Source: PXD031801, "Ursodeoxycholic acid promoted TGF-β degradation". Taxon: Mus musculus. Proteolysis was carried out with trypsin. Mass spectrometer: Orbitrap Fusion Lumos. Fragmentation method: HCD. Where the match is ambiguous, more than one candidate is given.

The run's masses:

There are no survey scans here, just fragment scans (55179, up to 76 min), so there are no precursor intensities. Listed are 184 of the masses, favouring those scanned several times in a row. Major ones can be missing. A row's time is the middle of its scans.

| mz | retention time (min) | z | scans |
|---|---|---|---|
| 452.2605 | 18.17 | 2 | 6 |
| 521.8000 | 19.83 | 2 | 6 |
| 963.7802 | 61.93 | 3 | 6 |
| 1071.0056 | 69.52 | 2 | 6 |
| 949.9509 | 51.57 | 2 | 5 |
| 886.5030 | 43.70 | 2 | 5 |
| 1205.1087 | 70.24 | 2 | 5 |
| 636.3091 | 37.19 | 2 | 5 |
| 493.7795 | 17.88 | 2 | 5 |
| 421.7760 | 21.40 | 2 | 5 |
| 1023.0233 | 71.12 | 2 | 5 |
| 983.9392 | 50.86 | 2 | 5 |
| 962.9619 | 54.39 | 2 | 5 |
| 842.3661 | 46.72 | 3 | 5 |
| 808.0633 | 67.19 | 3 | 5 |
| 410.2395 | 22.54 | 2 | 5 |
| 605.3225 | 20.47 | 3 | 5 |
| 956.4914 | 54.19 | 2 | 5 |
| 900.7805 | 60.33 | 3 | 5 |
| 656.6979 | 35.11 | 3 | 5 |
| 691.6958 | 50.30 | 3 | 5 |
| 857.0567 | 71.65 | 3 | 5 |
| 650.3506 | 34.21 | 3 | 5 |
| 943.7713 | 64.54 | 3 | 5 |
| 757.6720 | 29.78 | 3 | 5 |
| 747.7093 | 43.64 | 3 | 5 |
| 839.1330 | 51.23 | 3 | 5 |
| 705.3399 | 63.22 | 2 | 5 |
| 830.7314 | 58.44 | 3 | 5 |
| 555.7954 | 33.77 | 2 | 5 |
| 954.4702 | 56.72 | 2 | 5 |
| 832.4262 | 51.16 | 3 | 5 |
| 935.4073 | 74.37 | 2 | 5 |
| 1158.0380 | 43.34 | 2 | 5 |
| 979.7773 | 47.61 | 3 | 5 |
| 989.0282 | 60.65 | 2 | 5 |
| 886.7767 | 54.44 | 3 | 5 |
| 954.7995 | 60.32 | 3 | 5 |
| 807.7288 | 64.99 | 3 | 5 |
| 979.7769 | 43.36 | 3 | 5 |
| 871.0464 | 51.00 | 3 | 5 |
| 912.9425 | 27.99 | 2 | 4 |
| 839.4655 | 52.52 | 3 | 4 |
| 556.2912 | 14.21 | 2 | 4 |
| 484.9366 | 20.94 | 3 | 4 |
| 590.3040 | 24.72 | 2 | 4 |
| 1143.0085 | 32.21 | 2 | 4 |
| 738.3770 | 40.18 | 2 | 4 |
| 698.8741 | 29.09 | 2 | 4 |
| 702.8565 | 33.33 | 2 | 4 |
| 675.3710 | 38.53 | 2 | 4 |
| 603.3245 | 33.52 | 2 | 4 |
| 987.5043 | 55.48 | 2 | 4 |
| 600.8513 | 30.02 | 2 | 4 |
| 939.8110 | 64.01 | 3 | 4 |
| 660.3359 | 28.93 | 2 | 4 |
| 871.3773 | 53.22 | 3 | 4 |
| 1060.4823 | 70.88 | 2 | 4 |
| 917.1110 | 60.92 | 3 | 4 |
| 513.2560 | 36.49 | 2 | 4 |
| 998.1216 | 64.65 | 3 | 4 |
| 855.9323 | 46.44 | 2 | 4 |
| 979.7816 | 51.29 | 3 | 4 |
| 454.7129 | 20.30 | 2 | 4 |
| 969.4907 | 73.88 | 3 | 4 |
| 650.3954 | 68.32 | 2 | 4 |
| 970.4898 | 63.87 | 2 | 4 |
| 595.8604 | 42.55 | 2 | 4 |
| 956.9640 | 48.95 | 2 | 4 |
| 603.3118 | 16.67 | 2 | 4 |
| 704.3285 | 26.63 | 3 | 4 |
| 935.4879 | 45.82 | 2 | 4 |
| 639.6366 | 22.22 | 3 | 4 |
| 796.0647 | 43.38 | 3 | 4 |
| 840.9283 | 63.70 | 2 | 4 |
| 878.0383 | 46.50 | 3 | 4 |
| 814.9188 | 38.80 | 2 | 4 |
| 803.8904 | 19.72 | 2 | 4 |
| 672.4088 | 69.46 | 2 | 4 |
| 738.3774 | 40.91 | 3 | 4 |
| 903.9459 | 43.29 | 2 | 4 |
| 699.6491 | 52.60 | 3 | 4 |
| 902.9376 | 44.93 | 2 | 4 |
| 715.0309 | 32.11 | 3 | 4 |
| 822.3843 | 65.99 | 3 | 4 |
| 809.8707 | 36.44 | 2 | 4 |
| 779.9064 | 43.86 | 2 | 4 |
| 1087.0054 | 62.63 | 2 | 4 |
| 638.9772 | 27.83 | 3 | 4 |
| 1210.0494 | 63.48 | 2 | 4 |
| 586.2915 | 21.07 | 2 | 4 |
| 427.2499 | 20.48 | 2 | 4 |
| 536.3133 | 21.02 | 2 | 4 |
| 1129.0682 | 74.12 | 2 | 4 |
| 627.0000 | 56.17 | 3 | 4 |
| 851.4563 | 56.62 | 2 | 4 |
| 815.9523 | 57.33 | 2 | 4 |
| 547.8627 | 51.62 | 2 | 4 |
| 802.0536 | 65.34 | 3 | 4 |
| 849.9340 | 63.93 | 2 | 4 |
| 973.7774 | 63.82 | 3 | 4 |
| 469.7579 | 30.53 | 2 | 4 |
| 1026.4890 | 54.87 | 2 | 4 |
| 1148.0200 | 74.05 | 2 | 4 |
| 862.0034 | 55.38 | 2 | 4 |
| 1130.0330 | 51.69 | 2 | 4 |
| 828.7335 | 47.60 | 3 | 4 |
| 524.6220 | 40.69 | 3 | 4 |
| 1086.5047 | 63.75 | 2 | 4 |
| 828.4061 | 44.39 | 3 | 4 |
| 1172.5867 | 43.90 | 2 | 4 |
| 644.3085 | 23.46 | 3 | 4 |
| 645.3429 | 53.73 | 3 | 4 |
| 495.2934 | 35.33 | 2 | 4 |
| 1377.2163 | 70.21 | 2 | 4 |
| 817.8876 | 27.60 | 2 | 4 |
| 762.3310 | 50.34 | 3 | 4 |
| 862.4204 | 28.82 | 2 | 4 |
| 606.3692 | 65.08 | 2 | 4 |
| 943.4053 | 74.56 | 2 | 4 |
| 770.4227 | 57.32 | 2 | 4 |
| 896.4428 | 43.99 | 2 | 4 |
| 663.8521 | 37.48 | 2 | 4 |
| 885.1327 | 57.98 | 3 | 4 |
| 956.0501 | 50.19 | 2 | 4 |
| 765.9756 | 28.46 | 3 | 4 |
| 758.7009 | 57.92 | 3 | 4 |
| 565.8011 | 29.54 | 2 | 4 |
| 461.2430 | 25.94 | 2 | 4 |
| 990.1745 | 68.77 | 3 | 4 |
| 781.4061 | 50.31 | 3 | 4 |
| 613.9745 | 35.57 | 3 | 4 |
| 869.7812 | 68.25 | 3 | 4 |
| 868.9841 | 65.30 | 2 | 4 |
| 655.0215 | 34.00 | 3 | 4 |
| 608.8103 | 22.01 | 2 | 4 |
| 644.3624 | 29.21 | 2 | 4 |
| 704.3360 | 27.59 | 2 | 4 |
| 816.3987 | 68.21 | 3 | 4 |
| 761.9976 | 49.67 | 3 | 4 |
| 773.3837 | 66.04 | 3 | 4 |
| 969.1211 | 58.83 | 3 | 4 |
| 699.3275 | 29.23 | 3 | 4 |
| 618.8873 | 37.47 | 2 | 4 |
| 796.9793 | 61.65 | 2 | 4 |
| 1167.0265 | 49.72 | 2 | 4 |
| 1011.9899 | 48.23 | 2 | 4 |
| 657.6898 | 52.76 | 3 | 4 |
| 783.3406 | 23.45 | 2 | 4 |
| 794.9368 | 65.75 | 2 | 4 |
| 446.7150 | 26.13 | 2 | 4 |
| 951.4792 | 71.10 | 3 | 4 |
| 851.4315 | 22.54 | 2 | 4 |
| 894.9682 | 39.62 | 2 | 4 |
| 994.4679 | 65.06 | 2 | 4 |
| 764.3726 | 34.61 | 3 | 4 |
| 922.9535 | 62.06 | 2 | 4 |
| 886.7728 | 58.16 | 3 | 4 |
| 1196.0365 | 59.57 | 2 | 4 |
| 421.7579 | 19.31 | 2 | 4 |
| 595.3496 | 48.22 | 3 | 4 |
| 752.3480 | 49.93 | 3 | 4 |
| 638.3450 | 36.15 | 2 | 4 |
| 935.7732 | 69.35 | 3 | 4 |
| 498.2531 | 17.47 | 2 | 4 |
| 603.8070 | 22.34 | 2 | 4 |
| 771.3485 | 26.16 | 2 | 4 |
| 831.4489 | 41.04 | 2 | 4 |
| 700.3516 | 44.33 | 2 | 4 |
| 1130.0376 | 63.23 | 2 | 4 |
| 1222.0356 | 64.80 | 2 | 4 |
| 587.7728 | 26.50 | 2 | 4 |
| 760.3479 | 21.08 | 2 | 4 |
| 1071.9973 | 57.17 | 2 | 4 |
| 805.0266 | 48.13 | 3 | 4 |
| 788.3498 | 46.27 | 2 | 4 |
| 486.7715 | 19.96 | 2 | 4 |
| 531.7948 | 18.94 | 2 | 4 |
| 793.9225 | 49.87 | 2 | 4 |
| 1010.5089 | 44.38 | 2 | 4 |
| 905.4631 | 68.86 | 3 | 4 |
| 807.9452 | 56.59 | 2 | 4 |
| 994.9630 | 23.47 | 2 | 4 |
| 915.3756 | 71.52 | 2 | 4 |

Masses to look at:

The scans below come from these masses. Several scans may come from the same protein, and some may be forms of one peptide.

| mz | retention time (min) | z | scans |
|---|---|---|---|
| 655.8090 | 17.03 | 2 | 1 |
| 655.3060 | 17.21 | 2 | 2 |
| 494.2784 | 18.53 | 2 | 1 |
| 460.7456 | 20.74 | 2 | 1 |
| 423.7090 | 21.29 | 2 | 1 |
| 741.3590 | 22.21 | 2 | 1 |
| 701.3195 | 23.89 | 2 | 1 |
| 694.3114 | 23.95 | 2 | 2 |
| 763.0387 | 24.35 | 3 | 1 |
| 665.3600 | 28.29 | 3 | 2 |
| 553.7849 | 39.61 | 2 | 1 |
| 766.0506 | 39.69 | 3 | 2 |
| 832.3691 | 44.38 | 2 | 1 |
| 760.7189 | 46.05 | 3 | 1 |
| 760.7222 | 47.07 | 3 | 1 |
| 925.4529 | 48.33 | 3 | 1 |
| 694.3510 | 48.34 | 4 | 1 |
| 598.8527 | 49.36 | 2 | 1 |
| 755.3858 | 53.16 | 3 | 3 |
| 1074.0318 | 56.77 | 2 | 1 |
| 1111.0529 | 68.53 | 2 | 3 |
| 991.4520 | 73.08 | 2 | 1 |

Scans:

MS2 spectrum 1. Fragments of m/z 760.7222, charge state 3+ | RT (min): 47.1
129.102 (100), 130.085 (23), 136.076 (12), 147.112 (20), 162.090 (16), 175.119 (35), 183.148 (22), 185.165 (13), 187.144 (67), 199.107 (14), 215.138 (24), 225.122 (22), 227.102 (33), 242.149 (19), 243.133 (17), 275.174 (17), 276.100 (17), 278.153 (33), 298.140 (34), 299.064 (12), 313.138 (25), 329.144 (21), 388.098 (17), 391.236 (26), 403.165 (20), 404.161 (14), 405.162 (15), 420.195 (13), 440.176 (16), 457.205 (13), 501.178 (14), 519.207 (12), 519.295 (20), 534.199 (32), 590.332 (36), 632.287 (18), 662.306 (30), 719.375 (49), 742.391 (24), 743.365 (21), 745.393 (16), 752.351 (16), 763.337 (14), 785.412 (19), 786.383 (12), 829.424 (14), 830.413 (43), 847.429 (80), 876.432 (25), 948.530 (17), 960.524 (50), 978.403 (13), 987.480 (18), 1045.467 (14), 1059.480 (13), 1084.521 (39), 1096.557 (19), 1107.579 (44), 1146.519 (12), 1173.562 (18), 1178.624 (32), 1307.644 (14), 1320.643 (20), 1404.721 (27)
Fragment assignments:
129.102 y1-H2O
130.085 y1-NH3
147.112 y1
187.144 a2
199.107 internal PE-CO
215.138 b2
227.102 internal PE
242.149 internal LQ
278.153 y2
298.140 internal PEA
329.144 internal QEA
391.236 y3
403.165 internal PGTM[+15.9949]
457.205 internal QEAQ
519.295 y4
590.332 y5
719.375 y6
745.393 b7
829.424 y7-H2O
830.413 y7-NH3
847.429 y7
876.432 b8
960.524 y8
1084.521 b10-H2O
1107.579 y9
1173.562 b11
1178.624 y10
1307.644 y11
1320.643 b12
1404.721 y12
Sequence: TLKPGTM[+15.9949]MPEAFLQEAQIMK, 0.95

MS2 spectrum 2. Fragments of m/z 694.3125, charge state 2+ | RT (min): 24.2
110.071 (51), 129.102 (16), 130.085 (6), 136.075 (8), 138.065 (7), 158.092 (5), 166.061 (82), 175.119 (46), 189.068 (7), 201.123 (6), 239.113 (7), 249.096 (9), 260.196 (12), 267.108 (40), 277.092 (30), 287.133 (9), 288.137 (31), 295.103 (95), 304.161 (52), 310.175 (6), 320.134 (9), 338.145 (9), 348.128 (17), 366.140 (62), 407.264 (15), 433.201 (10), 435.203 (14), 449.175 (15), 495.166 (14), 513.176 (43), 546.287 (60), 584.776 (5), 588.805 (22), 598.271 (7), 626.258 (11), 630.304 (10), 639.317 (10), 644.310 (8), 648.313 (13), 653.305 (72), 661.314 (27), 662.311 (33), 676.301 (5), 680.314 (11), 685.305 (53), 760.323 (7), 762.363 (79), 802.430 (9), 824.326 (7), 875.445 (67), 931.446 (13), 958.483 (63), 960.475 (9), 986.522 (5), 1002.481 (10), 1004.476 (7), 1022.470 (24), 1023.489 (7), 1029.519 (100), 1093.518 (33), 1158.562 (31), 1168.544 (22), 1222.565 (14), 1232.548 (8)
Fragment assignments:
110.071 imm(H)
138.065 a1
158.092 y1-NH3
166.061 b1
175.119 y1
267.108 a2
277.092 b2-H2O
287.133 y2-NH3
295.103 b2
304.161 y2
338.145 a3
348.128 b3-H2O
366.140 b3
433.201 y3
449.175 b4-CH4SO
495.166 b4-H2O
513.176 b4
546.287 y4
626.258 b5
661.314 y5
662.311 p-CH4SO 2+
685.305 p-H2O 2+
762.363 y6
824.326 b7-H2O
875.445 y7
958.483 y8-CH4SO
1004.476 y8-H2O
1029.519 y9-CH4SO
1093.518 y9
1158.562 y10-CH4SO
1222.565 y10
Sequence: [+27.9949]-HEAM[+15.9949]ITDLEER, 0.90

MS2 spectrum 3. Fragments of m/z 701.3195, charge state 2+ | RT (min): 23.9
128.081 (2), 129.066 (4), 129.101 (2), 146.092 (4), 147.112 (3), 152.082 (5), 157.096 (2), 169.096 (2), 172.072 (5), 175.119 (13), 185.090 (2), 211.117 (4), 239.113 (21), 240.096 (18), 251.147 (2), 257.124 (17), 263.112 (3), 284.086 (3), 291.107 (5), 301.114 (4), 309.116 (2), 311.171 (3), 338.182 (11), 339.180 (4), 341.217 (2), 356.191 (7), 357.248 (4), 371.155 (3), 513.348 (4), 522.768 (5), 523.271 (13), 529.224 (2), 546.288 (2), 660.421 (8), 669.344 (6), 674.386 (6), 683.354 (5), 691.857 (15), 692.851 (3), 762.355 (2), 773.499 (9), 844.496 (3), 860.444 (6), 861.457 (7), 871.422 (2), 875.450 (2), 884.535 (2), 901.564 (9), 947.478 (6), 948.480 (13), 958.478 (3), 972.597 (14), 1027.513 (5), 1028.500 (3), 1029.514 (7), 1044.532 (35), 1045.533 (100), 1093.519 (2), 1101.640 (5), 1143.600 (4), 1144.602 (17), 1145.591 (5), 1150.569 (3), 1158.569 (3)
Fragment assignments:
152.082 a1
175.119 y1
291.107 b2-H2O
309.116 b2
546.288 y4
762.355 y6
875.450 y7
958.478 y8-CH4SO
1029.514 y9-CH4SO
1093.519 y9
1158.569 y10-CH4SO
Sequence: [+42.0106]-HEAM[+15.9949]ITDLEER, 0.40

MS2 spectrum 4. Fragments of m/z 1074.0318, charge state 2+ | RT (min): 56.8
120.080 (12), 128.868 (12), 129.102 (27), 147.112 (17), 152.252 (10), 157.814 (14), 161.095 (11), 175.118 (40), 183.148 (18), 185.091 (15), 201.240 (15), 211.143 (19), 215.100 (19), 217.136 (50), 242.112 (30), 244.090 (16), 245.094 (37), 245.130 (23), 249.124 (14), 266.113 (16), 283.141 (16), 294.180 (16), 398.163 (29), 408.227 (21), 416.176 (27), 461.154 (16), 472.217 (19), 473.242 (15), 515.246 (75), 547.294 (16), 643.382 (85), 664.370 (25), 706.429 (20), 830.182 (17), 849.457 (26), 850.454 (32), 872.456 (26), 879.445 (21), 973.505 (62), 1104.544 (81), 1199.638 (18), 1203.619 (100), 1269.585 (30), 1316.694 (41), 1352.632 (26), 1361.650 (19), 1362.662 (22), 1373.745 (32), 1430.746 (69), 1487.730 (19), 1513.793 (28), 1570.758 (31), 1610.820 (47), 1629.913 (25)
Fragment assignments:
175.118 y1
217.136 a2
245.130 b2
473.242 b4
643.382 y6
872.456 y8
973.505 y9
1104.544 y10
1203.619 y11
1316.694 y12
1373.745 y13
1430.746 y14
1610.820 y16-CH4SO
Sequence: MLLDPM[+15.9949]GGIVMTNDGNAILR, 0.99

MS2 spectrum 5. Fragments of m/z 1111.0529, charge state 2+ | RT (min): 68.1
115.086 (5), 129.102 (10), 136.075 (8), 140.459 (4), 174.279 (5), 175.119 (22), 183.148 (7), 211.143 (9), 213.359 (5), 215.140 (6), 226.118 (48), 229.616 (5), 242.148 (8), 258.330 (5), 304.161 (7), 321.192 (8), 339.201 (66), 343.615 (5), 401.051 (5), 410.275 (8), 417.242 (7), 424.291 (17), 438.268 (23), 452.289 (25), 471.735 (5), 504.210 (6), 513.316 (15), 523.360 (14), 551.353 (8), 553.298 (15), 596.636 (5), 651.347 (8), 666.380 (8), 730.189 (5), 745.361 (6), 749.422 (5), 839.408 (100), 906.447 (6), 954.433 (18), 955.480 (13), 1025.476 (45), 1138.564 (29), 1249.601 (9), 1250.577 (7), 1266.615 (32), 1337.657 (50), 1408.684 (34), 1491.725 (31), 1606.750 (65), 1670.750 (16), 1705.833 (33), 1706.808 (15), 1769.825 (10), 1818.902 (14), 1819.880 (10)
Fragment assignments:
136.075 imm(Y)
175.119 y1
183.148 a2
211.143 b2
226.118 internal PQ
242.148 internal QL
304.161 y2
321.192 b3-H2O
339.201 b3
417.242 y3
424.291 a4
438.268 internal PQLV
452.289 b4
523.360 a5
551.353 b5
553.298 internal PQLVD
651.347 y5
666.380 b6
749.422 b7-CH4SO
839.408 y7
954.433 y8
955.480 b9
1025.476 y9
1138.564 y10
1249.601 y11-NH3
1266.615 y11
1337.657 y12
1408.684 y13
1491.725 y14-CH4SO
1606.750 y15-CH4SO
1670.750 y15
1769.825 y16
1818.902 y17-CH4SO
Sequence: LPQLVDM[+15.9949]AAQIADGMAYIER, 0.99

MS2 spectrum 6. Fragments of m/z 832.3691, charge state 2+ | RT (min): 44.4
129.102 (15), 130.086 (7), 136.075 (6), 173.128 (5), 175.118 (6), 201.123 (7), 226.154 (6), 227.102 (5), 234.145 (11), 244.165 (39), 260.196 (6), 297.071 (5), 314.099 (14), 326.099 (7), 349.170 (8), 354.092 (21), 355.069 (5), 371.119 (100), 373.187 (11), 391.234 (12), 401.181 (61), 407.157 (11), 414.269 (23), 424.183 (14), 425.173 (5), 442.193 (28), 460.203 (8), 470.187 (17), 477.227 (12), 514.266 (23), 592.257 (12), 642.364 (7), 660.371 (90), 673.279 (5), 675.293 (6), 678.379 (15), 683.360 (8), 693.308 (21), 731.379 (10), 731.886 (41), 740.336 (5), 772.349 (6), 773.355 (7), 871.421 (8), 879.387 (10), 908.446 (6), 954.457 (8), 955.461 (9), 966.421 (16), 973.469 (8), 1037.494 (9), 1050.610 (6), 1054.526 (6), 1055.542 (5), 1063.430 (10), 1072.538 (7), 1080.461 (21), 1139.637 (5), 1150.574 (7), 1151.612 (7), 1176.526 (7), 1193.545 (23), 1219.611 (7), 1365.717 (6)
Fragment assignments: no assignments
Sequence: no reliable match

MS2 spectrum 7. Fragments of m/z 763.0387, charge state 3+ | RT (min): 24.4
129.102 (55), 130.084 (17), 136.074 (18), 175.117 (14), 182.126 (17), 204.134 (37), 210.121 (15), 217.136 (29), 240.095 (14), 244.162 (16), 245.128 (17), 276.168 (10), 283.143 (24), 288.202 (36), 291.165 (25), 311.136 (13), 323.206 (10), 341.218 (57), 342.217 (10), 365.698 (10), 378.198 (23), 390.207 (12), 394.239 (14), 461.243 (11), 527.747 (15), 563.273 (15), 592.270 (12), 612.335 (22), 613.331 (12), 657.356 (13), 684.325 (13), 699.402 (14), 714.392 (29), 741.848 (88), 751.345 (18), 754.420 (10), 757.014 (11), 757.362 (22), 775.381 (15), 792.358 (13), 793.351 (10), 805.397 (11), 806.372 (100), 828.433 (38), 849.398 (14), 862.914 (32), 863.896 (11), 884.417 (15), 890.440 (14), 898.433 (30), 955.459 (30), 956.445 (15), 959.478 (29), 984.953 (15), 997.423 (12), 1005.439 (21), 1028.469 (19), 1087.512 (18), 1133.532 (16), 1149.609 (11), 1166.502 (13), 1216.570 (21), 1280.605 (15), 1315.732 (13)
Fragment assignments:
129.102 y1-H2O
130.084 y1-NH3
204.134 y2
291.165 y3
378.198 y4
461.243 b7-H2O 2+
527.747 b8 2+
563.273 y6
592.270 b9 2+
684.325 b11 2+
741.848 b12 2+
757.362 p-NH3 3+
805.397 y8
806.372 b13 2+
862.914 b14 2+
898.433 b15 2+
955.459 b16 2+
1087.512 y11-NH3
1166.502 b9-NH3
1216.570 y12-NH3
Sequence: [+42.0106]-RQAQQERDELADEIANSSGK, 0.45

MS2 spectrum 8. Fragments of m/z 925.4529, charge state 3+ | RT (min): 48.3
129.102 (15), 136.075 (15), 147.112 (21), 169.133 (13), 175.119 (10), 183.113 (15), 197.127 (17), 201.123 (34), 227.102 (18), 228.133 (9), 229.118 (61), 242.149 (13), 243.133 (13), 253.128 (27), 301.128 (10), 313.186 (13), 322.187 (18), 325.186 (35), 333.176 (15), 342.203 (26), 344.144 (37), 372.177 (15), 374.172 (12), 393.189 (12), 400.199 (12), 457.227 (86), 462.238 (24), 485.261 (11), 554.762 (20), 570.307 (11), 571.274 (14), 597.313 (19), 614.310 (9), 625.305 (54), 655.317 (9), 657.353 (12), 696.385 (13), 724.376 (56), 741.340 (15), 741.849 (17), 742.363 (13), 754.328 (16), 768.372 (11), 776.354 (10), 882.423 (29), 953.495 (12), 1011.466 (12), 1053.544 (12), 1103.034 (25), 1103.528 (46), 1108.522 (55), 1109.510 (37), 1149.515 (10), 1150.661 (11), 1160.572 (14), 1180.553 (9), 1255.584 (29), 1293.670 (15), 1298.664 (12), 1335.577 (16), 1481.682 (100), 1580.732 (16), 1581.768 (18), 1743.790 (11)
Fragment assignments:
129.102 y1-H2O
136.075 imm(Y)
147.112 y1
169.133 internal PV-CO
197.127 internal PV
201.123 a2
227.102 internal PE
228.133 internal VQ
229.118 b2
301.128 internal HY
325.186 internal PVQ
333.176 y3
342.203 b3
344.144 internal DLD
374.172 internal PEF
400.199 internal HYV
457.227 b4
554.762 y9 2+
570.307 b5
625.305 internal PVQHY
724.376 internal PVQHYV
741.340 y12 2+
741.849 y12 2+ M+1
754.328 y6
882.423 y7
1011.466 y8
1103.034 y18 2+
1103.528 y18 2+ M+1
1108.522 y9
1255.584 y10
1293.670 b11
1481.682 y12
1580.732 y13
1743.790 y14
Sequence: LDLDIPVQHYVPEFPEKEYEGEK, 0.65; or LDLDLPVQHYVPEFPEKEYEGEK, 0.30
Leucine and isoleucine cannot be told apart here.

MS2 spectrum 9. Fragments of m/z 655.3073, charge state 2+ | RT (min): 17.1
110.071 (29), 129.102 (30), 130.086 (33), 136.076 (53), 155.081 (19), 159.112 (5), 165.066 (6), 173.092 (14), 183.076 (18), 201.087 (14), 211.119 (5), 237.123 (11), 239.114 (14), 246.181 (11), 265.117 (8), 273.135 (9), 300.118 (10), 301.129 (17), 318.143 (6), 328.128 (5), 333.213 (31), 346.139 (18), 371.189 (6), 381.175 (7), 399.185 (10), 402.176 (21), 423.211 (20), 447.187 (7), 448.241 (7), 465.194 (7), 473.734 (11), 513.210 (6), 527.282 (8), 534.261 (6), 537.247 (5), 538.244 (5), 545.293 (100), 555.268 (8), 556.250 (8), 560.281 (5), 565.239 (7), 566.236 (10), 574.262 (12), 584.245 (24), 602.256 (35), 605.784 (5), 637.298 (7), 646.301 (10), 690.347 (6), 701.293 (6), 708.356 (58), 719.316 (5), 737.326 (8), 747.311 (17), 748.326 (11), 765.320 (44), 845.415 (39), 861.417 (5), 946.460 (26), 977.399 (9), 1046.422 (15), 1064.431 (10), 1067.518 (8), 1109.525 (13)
Fragment assignments:
346.139 b3-H2O
423.211 y7 2+
465.194 b4
473.734 y8 2+
646.301 p-H2O 2+
845.415 y7
946.460 y8
Sequence: ESFTNGEWLAR, 0.85

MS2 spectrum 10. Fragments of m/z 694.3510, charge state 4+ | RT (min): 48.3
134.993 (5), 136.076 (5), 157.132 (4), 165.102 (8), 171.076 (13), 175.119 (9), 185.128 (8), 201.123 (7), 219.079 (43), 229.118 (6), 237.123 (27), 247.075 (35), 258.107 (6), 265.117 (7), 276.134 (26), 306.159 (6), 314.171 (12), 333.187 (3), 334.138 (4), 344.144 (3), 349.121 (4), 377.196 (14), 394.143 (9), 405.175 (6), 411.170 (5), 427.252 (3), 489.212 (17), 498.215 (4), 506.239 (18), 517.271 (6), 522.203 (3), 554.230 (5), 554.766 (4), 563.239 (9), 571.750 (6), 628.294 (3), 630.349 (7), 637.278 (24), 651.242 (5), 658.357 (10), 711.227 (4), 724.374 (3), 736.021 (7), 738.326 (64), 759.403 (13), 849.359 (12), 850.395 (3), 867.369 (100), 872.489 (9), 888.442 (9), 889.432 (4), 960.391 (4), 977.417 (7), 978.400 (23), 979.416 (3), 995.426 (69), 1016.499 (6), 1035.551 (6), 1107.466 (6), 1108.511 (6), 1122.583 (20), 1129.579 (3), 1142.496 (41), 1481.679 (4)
Fragment assignments:
136.076 imm(Y)
201.123 a2
229.118 b2
506.239 y8 2+
554.766 y9 2+
628.294 y10 2+
1108.511 y9
1481.679 y12
Sequence: LDLDIPVQHYVPEFPEKEYEGEK, 0.40; or LDLDLPVQHYVPEFPEKEYEGEK, 0.20
Leucine and isoleucine cannot be told apart here.
Probably mixed in: TYSYLTPDLWK, 2+, precursor 693.85. Ions: b2 265.117, y5 658.357, y6 759.403, y7 872.489, y8 1035.551, y9 1122.583

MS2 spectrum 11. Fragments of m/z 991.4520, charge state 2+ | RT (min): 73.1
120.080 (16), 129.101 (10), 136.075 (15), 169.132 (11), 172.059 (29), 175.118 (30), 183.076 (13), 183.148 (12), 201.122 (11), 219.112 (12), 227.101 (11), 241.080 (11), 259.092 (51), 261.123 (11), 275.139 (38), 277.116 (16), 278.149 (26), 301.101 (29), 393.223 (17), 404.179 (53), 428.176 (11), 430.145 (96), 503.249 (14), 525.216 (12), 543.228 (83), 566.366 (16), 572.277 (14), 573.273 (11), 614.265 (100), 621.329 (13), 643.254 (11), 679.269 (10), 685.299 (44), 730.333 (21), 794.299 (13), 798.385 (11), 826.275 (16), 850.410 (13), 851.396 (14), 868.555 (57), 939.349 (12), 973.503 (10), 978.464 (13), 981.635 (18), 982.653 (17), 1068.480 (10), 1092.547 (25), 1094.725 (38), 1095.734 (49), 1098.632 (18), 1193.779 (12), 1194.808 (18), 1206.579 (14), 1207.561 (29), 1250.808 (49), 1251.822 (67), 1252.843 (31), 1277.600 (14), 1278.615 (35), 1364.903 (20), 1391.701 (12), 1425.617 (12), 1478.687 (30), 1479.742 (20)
Fragment assignments: no assignments
Sequence: not identified

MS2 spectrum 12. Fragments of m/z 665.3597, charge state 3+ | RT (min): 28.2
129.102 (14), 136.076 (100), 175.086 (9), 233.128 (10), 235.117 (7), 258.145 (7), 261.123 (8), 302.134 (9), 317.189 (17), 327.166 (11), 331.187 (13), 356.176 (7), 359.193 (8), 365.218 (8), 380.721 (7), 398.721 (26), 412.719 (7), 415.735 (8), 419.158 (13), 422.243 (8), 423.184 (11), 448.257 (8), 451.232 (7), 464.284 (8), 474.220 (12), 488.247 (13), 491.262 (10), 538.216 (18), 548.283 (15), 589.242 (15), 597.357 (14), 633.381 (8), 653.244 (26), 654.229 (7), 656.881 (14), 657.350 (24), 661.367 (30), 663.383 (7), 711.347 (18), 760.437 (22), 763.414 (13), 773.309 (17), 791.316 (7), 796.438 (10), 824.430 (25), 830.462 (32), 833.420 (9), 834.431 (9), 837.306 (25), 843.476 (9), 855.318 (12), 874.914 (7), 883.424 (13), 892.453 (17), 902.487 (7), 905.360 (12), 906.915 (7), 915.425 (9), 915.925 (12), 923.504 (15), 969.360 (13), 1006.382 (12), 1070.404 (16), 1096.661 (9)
Fragment assignments:
129.102 y1-H2O
136.076 imm(Y)
258.145 y2-H2O
415.735 y7 2+
830.462 y7
902.487 b8
923.504 y16-NH3 2+
Sequence: MKPLM[+31.9898]GVIYVPLTDKEK, 0.25; or M[+31.9898]KPLMGVIYVPLTDKEK, 0.15
The site of the modification is ambiguous.

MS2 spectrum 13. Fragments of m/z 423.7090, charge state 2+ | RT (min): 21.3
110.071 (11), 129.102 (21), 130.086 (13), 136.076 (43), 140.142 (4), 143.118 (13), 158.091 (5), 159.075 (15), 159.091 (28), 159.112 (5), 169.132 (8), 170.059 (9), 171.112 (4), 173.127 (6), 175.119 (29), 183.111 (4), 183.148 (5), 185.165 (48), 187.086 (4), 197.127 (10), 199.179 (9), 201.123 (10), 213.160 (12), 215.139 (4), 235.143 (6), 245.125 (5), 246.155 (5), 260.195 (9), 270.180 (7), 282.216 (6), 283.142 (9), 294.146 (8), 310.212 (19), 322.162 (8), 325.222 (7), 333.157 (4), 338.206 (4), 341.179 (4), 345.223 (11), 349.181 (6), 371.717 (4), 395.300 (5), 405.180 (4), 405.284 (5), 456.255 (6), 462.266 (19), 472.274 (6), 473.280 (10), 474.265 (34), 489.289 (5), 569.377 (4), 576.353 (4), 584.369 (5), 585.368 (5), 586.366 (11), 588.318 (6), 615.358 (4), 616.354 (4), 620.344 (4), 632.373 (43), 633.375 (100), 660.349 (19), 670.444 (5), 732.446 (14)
Fragment assignments:
158.091 y1-NH3
159.075 a2
159.091 imm(W)
175.119 y1
246.155 y2
322.162 y5-NH3 2+
345.223 y3
456.255 y4-H2O
474.265 y4
660.349 y5
Sequence: DAWEVAR, 0.98

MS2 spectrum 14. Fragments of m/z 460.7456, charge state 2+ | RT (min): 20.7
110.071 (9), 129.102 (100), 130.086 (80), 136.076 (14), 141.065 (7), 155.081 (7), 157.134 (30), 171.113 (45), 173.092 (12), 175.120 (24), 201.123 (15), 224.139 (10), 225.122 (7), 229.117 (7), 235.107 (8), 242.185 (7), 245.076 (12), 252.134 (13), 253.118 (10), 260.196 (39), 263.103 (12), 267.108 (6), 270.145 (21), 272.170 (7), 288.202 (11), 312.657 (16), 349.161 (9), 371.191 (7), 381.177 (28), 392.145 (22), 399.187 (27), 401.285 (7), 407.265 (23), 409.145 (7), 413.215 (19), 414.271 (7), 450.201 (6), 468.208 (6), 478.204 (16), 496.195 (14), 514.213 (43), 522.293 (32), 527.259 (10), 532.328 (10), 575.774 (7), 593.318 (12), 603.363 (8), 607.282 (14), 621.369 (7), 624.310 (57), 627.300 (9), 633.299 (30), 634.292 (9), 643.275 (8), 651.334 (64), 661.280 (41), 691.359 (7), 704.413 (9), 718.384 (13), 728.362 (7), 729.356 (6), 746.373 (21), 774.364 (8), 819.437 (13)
Fragment assignments: no assignments
Sequence: unknown

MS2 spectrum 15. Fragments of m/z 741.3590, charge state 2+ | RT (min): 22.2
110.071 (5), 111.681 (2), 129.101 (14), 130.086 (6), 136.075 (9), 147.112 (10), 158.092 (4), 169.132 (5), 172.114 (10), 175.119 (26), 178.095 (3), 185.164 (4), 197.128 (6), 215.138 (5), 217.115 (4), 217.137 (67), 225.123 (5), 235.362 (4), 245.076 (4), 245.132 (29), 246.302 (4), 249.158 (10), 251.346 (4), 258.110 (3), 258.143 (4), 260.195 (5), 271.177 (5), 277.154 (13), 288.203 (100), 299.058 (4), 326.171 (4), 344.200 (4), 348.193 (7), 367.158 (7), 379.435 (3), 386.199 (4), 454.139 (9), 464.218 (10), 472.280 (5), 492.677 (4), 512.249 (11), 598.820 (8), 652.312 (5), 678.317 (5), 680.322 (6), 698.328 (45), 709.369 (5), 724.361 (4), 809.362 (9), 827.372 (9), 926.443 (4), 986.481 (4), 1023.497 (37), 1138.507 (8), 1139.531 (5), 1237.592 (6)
Fragment assignments:
110.071 imm(H)
129.101 y1-H2O
130.086 y1-NH3
147.112 y1
169.132 internal PV-CO
197.128 internal PV
217.137 a2
245.132 b2
326.171 internal PVE
344.200 b3
464.218 y4
512.249 y9 2+
680.322 y6-H2O
698.328 y6
809.362 y7-H2O
827.372 y7
926.443 y8
1023.497 y9
1138.507 y10
1237.592 y11
Sequence: MIVDPVEPHGEMK, 0.99

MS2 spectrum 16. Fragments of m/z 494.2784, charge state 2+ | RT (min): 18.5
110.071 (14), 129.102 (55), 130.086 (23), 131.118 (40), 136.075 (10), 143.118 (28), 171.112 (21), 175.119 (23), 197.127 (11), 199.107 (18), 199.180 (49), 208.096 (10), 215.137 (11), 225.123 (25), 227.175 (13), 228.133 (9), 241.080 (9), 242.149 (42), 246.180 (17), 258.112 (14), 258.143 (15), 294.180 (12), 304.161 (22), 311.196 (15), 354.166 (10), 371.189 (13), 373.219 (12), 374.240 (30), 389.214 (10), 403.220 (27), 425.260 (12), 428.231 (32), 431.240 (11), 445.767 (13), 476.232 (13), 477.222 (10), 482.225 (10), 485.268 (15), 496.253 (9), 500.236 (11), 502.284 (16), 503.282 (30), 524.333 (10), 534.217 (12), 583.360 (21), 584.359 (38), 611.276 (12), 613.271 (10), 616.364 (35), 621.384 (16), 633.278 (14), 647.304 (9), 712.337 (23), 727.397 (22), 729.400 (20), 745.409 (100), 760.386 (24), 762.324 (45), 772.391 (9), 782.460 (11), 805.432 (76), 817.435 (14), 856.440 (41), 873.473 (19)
Fragment assignments:
129.102 y1-H2O
130.086 y1-NH3
143.118 a2
171.112 b2
258.143 b3
374.240 y3
485.268 b5
503.282 y4
616.364 y5
727.397 b7
817.435 y7
Sequence: GISNLELNK, 0.90; or LQELEGAVK isolated at M+1, 0.05
The fragments do not clearly separate these candidates.

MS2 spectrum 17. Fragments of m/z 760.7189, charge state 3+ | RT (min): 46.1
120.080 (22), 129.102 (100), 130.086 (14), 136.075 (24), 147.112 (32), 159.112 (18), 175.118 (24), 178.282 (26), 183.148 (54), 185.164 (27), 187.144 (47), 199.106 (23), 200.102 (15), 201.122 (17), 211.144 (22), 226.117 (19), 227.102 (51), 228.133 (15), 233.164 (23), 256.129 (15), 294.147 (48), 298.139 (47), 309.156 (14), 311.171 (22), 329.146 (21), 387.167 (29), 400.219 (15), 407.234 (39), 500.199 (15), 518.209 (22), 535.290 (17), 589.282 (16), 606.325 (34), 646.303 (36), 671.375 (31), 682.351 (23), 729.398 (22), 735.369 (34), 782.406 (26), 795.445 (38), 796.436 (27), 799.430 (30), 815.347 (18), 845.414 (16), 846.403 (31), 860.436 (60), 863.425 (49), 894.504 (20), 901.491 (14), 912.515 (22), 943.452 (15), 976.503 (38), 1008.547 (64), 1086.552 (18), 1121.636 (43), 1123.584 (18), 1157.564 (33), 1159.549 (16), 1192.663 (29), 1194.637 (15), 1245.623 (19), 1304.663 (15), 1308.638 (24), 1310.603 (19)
Fragment assignments:
120.080 imm(F)
129.102 y1-H2O
130.086 y1-NH3
147.112 y1
187.144 a2
256.129 internal PGT
294.147 y2
298.139 internal PEA
329.146 internal QEA
387.167 internal PGTM
407.234 y3
518.209 internal PGTMM
535.290 y4
606.325 y5
671.375 y6-CH4SO
729.398 b7
735.369 y6
799.430 y7-CH4SO
845.414 y7-H2O
846.403 y7-NH3
860.436 b8
863.425 y7
912.515 y8-CH4SO
976.503 y8
1086.552 b10
1123.584 y9
1157.564 b11
1194.637 y10
Sequence: TLKPGTMMPEAFLQEAQIM[+15.9949]K, 0.99

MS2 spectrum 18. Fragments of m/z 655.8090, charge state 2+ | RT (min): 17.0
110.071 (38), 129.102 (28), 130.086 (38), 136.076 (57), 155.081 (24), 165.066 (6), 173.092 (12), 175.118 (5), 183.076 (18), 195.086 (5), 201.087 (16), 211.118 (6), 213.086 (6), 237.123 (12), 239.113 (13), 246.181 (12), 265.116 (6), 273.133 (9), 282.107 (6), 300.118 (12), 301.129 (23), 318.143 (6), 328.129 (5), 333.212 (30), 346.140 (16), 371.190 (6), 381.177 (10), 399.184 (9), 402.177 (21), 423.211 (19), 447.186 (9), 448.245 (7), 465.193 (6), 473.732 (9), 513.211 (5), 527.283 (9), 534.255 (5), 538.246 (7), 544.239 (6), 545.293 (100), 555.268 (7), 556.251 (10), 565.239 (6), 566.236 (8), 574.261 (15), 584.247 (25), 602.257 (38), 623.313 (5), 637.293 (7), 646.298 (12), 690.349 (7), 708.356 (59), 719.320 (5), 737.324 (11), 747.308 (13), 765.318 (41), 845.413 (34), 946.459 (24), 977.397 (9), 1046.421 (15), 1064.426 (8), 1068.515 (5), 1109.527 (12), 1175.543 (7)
Fragment assignments:
175.118 y1
346.140 b3-H2O
423.211 y7 2+
447.186 b4-H2O
465.193 b4
473.732 y8 2+
646.298 p-H2O 2+
845.413 y7
946.459 y8
Sequence: ESFTNGEWLAR isolated at M+1, 0.30

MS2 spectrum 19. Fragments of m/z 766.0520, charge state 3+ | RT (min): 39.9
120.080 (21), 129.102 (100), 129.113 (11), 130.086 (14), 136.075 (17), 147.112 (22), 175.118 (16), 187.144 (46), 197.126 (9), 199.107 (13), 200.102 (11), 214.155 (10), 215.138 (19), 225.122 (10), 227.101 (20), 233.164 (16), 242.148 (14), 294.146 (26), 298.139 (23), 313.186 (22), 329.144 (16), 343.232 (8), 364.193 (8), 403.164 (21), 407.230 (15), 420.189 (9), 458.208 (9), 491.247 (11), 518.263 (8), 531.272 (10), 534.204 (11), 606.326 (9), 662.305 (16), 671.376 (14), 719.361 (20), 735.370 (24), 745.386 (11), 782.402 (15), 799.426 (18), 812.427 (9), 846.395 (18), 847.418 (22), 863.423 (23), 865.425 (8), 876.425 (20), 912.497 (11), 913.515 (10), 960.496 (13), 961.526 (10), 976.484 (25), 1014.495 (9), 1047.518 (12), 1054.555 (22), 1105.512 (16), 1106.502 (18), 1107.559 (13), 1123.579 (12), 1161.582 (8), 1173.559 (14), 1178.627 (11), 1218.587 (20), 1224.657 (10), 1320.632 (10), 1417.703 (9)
Against scan 1, the neutral mass is about 15.99 Da heavier. Recurring here: scan 1's b2, b7, b8, b11, b12 and y1. Moved by the same mass: that scan's y2 to 294.146, y3 to 407.230, y5 to 606.326, y6 to 735.370, y7 to 863.423.
Fragment assignments:
120.080 imm(F)
129.102 y1-H2O
130.086 y1-NH3
147.112 y1
187.144 a2
197.126 b2-H2O
215.138 b2
294.146 y2
298.139 internal PEA
313.186 internal AQI
329.144 internal QEA
343.232 b3
364.193 b7-H2O 2+
403.164 internal PGTM[+15.9949]
407.230 y3
518.263 y4-NH3
534.204 internal PGTM[+15.9949]M
606.326 y5
735.370 y6
745.386 b7
799.426 y7-CH4SO
812.427 b8-CH4SO
846.395 y7-NH3
863.423 y7
876.425 b8
1123.579 y9
1173.559 b11
1320.632 b12
Sequence: TLKPGTM[+15.9949]MPEAFLQEAQIM[+15.9949]K, 0.95

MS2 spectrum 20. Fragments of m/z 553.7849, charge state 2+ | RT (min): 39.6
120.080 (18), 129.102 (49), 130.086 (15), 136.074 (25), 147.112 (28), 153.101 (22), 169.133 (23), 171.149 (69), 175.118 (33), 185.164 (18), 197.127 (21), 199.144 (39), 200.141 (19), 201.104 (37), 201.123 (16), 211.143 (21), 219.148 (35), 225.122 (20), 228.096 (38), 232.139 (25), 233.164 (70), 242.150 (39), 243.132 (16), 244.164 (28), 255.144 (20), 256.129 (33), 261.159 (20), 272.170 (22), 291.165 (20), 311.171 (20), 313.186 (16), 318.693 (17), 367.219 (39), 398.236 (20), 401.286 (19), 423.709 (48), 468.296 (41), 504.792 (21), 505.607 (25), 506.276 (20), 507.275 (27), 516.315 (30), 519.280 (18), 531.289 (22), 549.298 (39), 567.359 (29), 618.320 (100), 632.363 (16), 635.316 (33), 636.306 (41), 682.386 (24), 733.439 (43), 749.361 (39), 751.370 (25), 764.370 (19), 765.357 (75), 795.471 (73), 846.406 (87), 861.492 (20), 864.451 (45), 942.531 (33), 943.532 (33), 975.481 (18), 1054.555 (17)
Fragment assignments:
120.080 imm(F)
175.118 y1
232.139 y2
233.164 a2
261.159 b2
423.709 y8 2+
531.289 y5
618.320 y6
749.361 y7
846.406 y8
975.481 y9-H2O
Sequence: LFPMSALDGR, 0.99

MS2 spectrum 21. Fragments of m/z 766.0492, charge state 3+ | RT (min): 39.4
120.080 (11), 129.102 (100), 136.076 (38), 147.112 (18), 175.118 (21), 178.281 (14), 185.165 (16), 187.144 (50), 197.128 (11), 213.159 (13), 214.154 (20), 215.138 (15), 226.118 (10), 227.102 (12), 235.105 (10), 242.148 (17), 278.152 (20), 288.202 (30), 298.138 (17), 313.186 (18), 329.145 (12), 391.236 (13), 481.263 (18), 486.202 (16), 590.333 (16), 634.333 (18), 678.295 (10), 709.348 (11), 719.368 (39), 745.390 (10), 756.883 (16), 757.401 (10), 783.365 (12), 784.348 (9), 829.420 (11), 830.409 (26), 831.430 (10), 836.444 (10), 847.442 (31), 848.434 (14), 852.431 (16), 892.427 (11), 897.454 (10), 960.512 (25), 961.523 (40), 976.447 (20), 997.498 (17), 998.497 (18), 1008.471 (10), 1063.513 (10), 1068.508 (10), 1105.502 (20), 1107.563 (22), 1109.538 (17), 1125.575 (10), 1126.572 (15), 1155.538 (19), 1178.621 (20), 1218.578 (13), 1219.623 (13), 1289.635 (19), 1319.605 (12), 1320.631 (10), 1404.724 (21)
Same precursor as scan 19 and at about the same time. A modification may sit on another residue here, which would move the fragments between the two sites. The peaks in common include that scan's b2, b7 and y1.
Fragment assignments:
120.080 imm(F)
129.102 y1-H2O
147.112 y1
187.144 a2
197.128 b2-H2O
215.138 b2
278.152 y2
298.138 internal PEA
313.186 internal AQI
329.145 internal QEA
391.236 y3
590.333 y5
719.368 y6
745.390 b7
829.420 y7-H2O
830.409 y7-NH3
847.442 y7
892.427 b8
960.512 y8
1178.621 y10
1289.635 y11-H2O
1319.605 b12-NH3
1404.724 y12
Sequence: TLKPGTM[+15.9949]M[+15.9949]PEAFLQEAQIMK, 0.99

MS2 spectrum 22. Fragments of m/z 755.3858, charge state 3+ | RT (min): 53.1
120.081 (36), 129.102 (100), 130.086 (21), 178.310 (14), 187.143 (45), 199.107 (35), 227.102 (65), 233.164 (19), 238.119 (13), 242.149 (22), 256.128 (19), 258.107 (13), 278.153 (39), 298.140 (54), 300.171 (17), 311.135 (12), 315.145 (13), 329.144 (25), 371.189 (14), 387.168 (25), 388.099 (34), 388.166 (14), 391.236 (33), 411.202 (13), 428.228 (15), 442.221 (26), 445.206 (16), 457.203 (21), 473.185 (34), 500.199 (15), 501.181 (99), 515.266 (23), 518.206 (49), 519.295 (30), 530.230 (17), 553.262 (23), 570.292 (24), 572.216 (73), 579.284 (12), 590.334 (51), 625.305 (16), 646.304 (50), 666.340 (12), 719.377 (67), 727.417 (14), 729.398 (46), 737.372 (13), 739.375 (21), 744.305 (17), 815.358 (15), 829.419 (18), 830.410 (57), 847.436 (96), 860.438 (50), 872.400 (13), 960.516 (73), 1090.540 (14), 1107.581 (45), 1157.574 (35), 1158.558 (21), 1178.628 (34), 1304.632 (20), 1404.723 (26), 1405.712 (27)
Compared with scan 17, this peptide measures about 16.00 Da lighter. Recurring here: scan 17's b7, b8 and b11. Shifted by that mass: that scan's y2 to 278.153, y3 to 391.236, y4 to 519.295, y5 to 590.334, y6 to 719.377.
Fragment assignments:
120.081 imm(F)
129.102 y1-H2O
130.086 y1-NH3
187.143 a2
199.107 internal PE-CO
227.102 internal PE
238.119 internal PGT-H2O
242.149 internal LQ
256.128 internal PGT
258.107 internal QE
278.153 y2
298.140 internal PEA
311.135 internal QEA-H2O
329.144 internal QEA
387.168 internal PGTM
391.236 y3
445.206 internal PEAF
457.203 internal QEAQ
519.295 y4
570.292 b11-H2O 2+
579.284 b11 2+
590.334 y5
719.377 y6
729.398 b7
829.419 y7-H2O
830.410 y7-NH3
847.436 y7
860.438 b8
960.516 y8
1107.581 y9
1157.574 b11
1178.628 y10
1304.632 b12
1404.723 y12
Sequence: TLKPGTMMPEAFLQEAQIMK, 0.99

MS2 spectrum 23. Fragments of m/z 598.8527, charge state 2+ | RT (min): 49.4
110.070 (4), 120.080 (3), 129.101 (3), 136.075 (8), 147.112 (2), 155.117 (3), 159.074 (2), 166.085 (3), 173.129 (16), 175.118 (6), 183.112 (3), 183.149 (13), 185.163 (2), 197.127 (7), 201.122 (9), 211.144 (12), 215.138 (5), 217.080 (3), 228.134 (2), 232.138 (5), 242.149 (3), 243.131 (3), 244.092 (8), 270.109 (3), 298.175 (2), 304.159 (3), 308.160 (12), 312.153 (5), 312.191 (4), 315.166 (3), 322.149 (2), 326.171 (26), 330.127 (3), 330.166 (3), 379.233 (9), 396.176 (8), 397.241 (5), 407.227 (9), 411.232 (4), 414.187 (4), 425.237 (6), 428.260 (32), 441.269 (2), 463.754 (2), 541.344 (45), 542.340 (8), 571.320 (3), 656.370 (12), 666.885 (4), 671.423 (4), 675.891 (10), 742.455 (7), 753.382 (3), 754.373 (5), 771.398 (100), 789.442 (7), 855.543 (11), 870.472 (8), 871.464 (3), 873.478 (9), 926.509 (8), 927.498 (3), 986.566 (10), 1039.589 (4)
Fragment assignments:
175.118 y1
183.112 b2-NH3
232.138 y2
411.232 y4-NH3
428.260 y4
541.344 b5
656.370 b6
Sequence: KAVELDLVPGR, 0.98

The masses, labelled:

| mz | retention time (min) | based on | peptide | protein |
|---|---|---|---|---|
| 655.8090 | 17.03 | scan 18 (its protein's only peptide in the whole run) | ESFTNGEWLAR isolated at M+1 (only a guess) | Lnpep, if the peptide is right (rests on one peptide) |
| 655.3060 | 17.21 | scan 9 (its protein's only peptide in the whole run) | ESFTNGEWLAR | Lnpep (rests on one peptide) |
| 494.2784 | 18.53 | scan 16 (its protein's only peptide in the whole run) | GISNLELNK | Mphosph8 (rests on one peptide) |
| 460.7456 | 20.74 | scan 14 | unknown | - |
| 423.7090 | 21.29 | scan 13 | DAWEVAR | a variant or close relative of Yes1 |
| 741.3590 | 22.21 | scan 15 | MIVDPVEPHGEMK | - |
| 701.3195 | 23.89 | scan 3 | [+42.0106]-HEAM[+15.9949]ITDLEER (only a guess) | - |
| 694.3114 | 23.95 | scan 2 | [+27.9949]-HEAM[+15.9949]ITDLEER | - |
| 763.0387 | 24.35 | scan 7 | [+42.0106]-RQAQQERDELADEIANSSGK (only a guess) | - |
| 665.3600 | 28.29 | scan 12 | MKPLM[+31.9898]GVIYVPLTDKEK (only a guess) | Pcmt1, if the peptide is right |
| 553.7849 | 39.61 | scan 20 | LFPMSALDGR | - |
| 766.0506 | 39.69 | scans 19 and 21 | TLKPGTM[+15.9949]M[+15.9949]PEAFLQEAQIMK | Yes1 |
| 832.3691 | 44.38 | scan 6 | unknown | - |
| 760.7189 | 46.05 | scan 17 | TLKPGTMMPEAFLQEAQIM[+15.9949]K | Yes1 |
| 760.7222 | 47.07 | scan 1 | TLKPGTM[+15.9949]MPEAFLQEAQIMK | Yes1 |
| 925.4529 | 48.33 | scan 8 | LDLDIPVQHYVPEFPEKEYEGEK (I or L uncertain) | Lactb |
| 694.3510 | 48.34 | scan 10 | LDLDIPVQHYVPEFPEKEYEGEK (only a guess) | Lactb, if the peptide is right |
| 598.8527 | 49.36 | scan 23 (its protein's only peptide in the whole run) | KAVELDLVPGR | Gtf2b (rests on one peptide) |
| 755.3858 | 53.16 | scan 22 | TLKPGTMMPEAFLQEAQIMK | Yes1 |
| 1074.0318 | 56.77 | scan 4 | MLLDPM[+15.9949]GGIVMTNDGNAILR | Cct3 |
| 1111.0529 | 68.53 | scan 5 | LPQLVDM[+15.9949]AAQIADGMAYIER | Yes1 |
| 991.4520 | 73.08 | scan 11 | unknown | - |

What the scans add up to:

- Scans 1, 5, 13, 17, 19, 21 and 22: 3 peptides of Tyrosine-protein kinase Yes (Yes1, Q04736) or of its close relatives.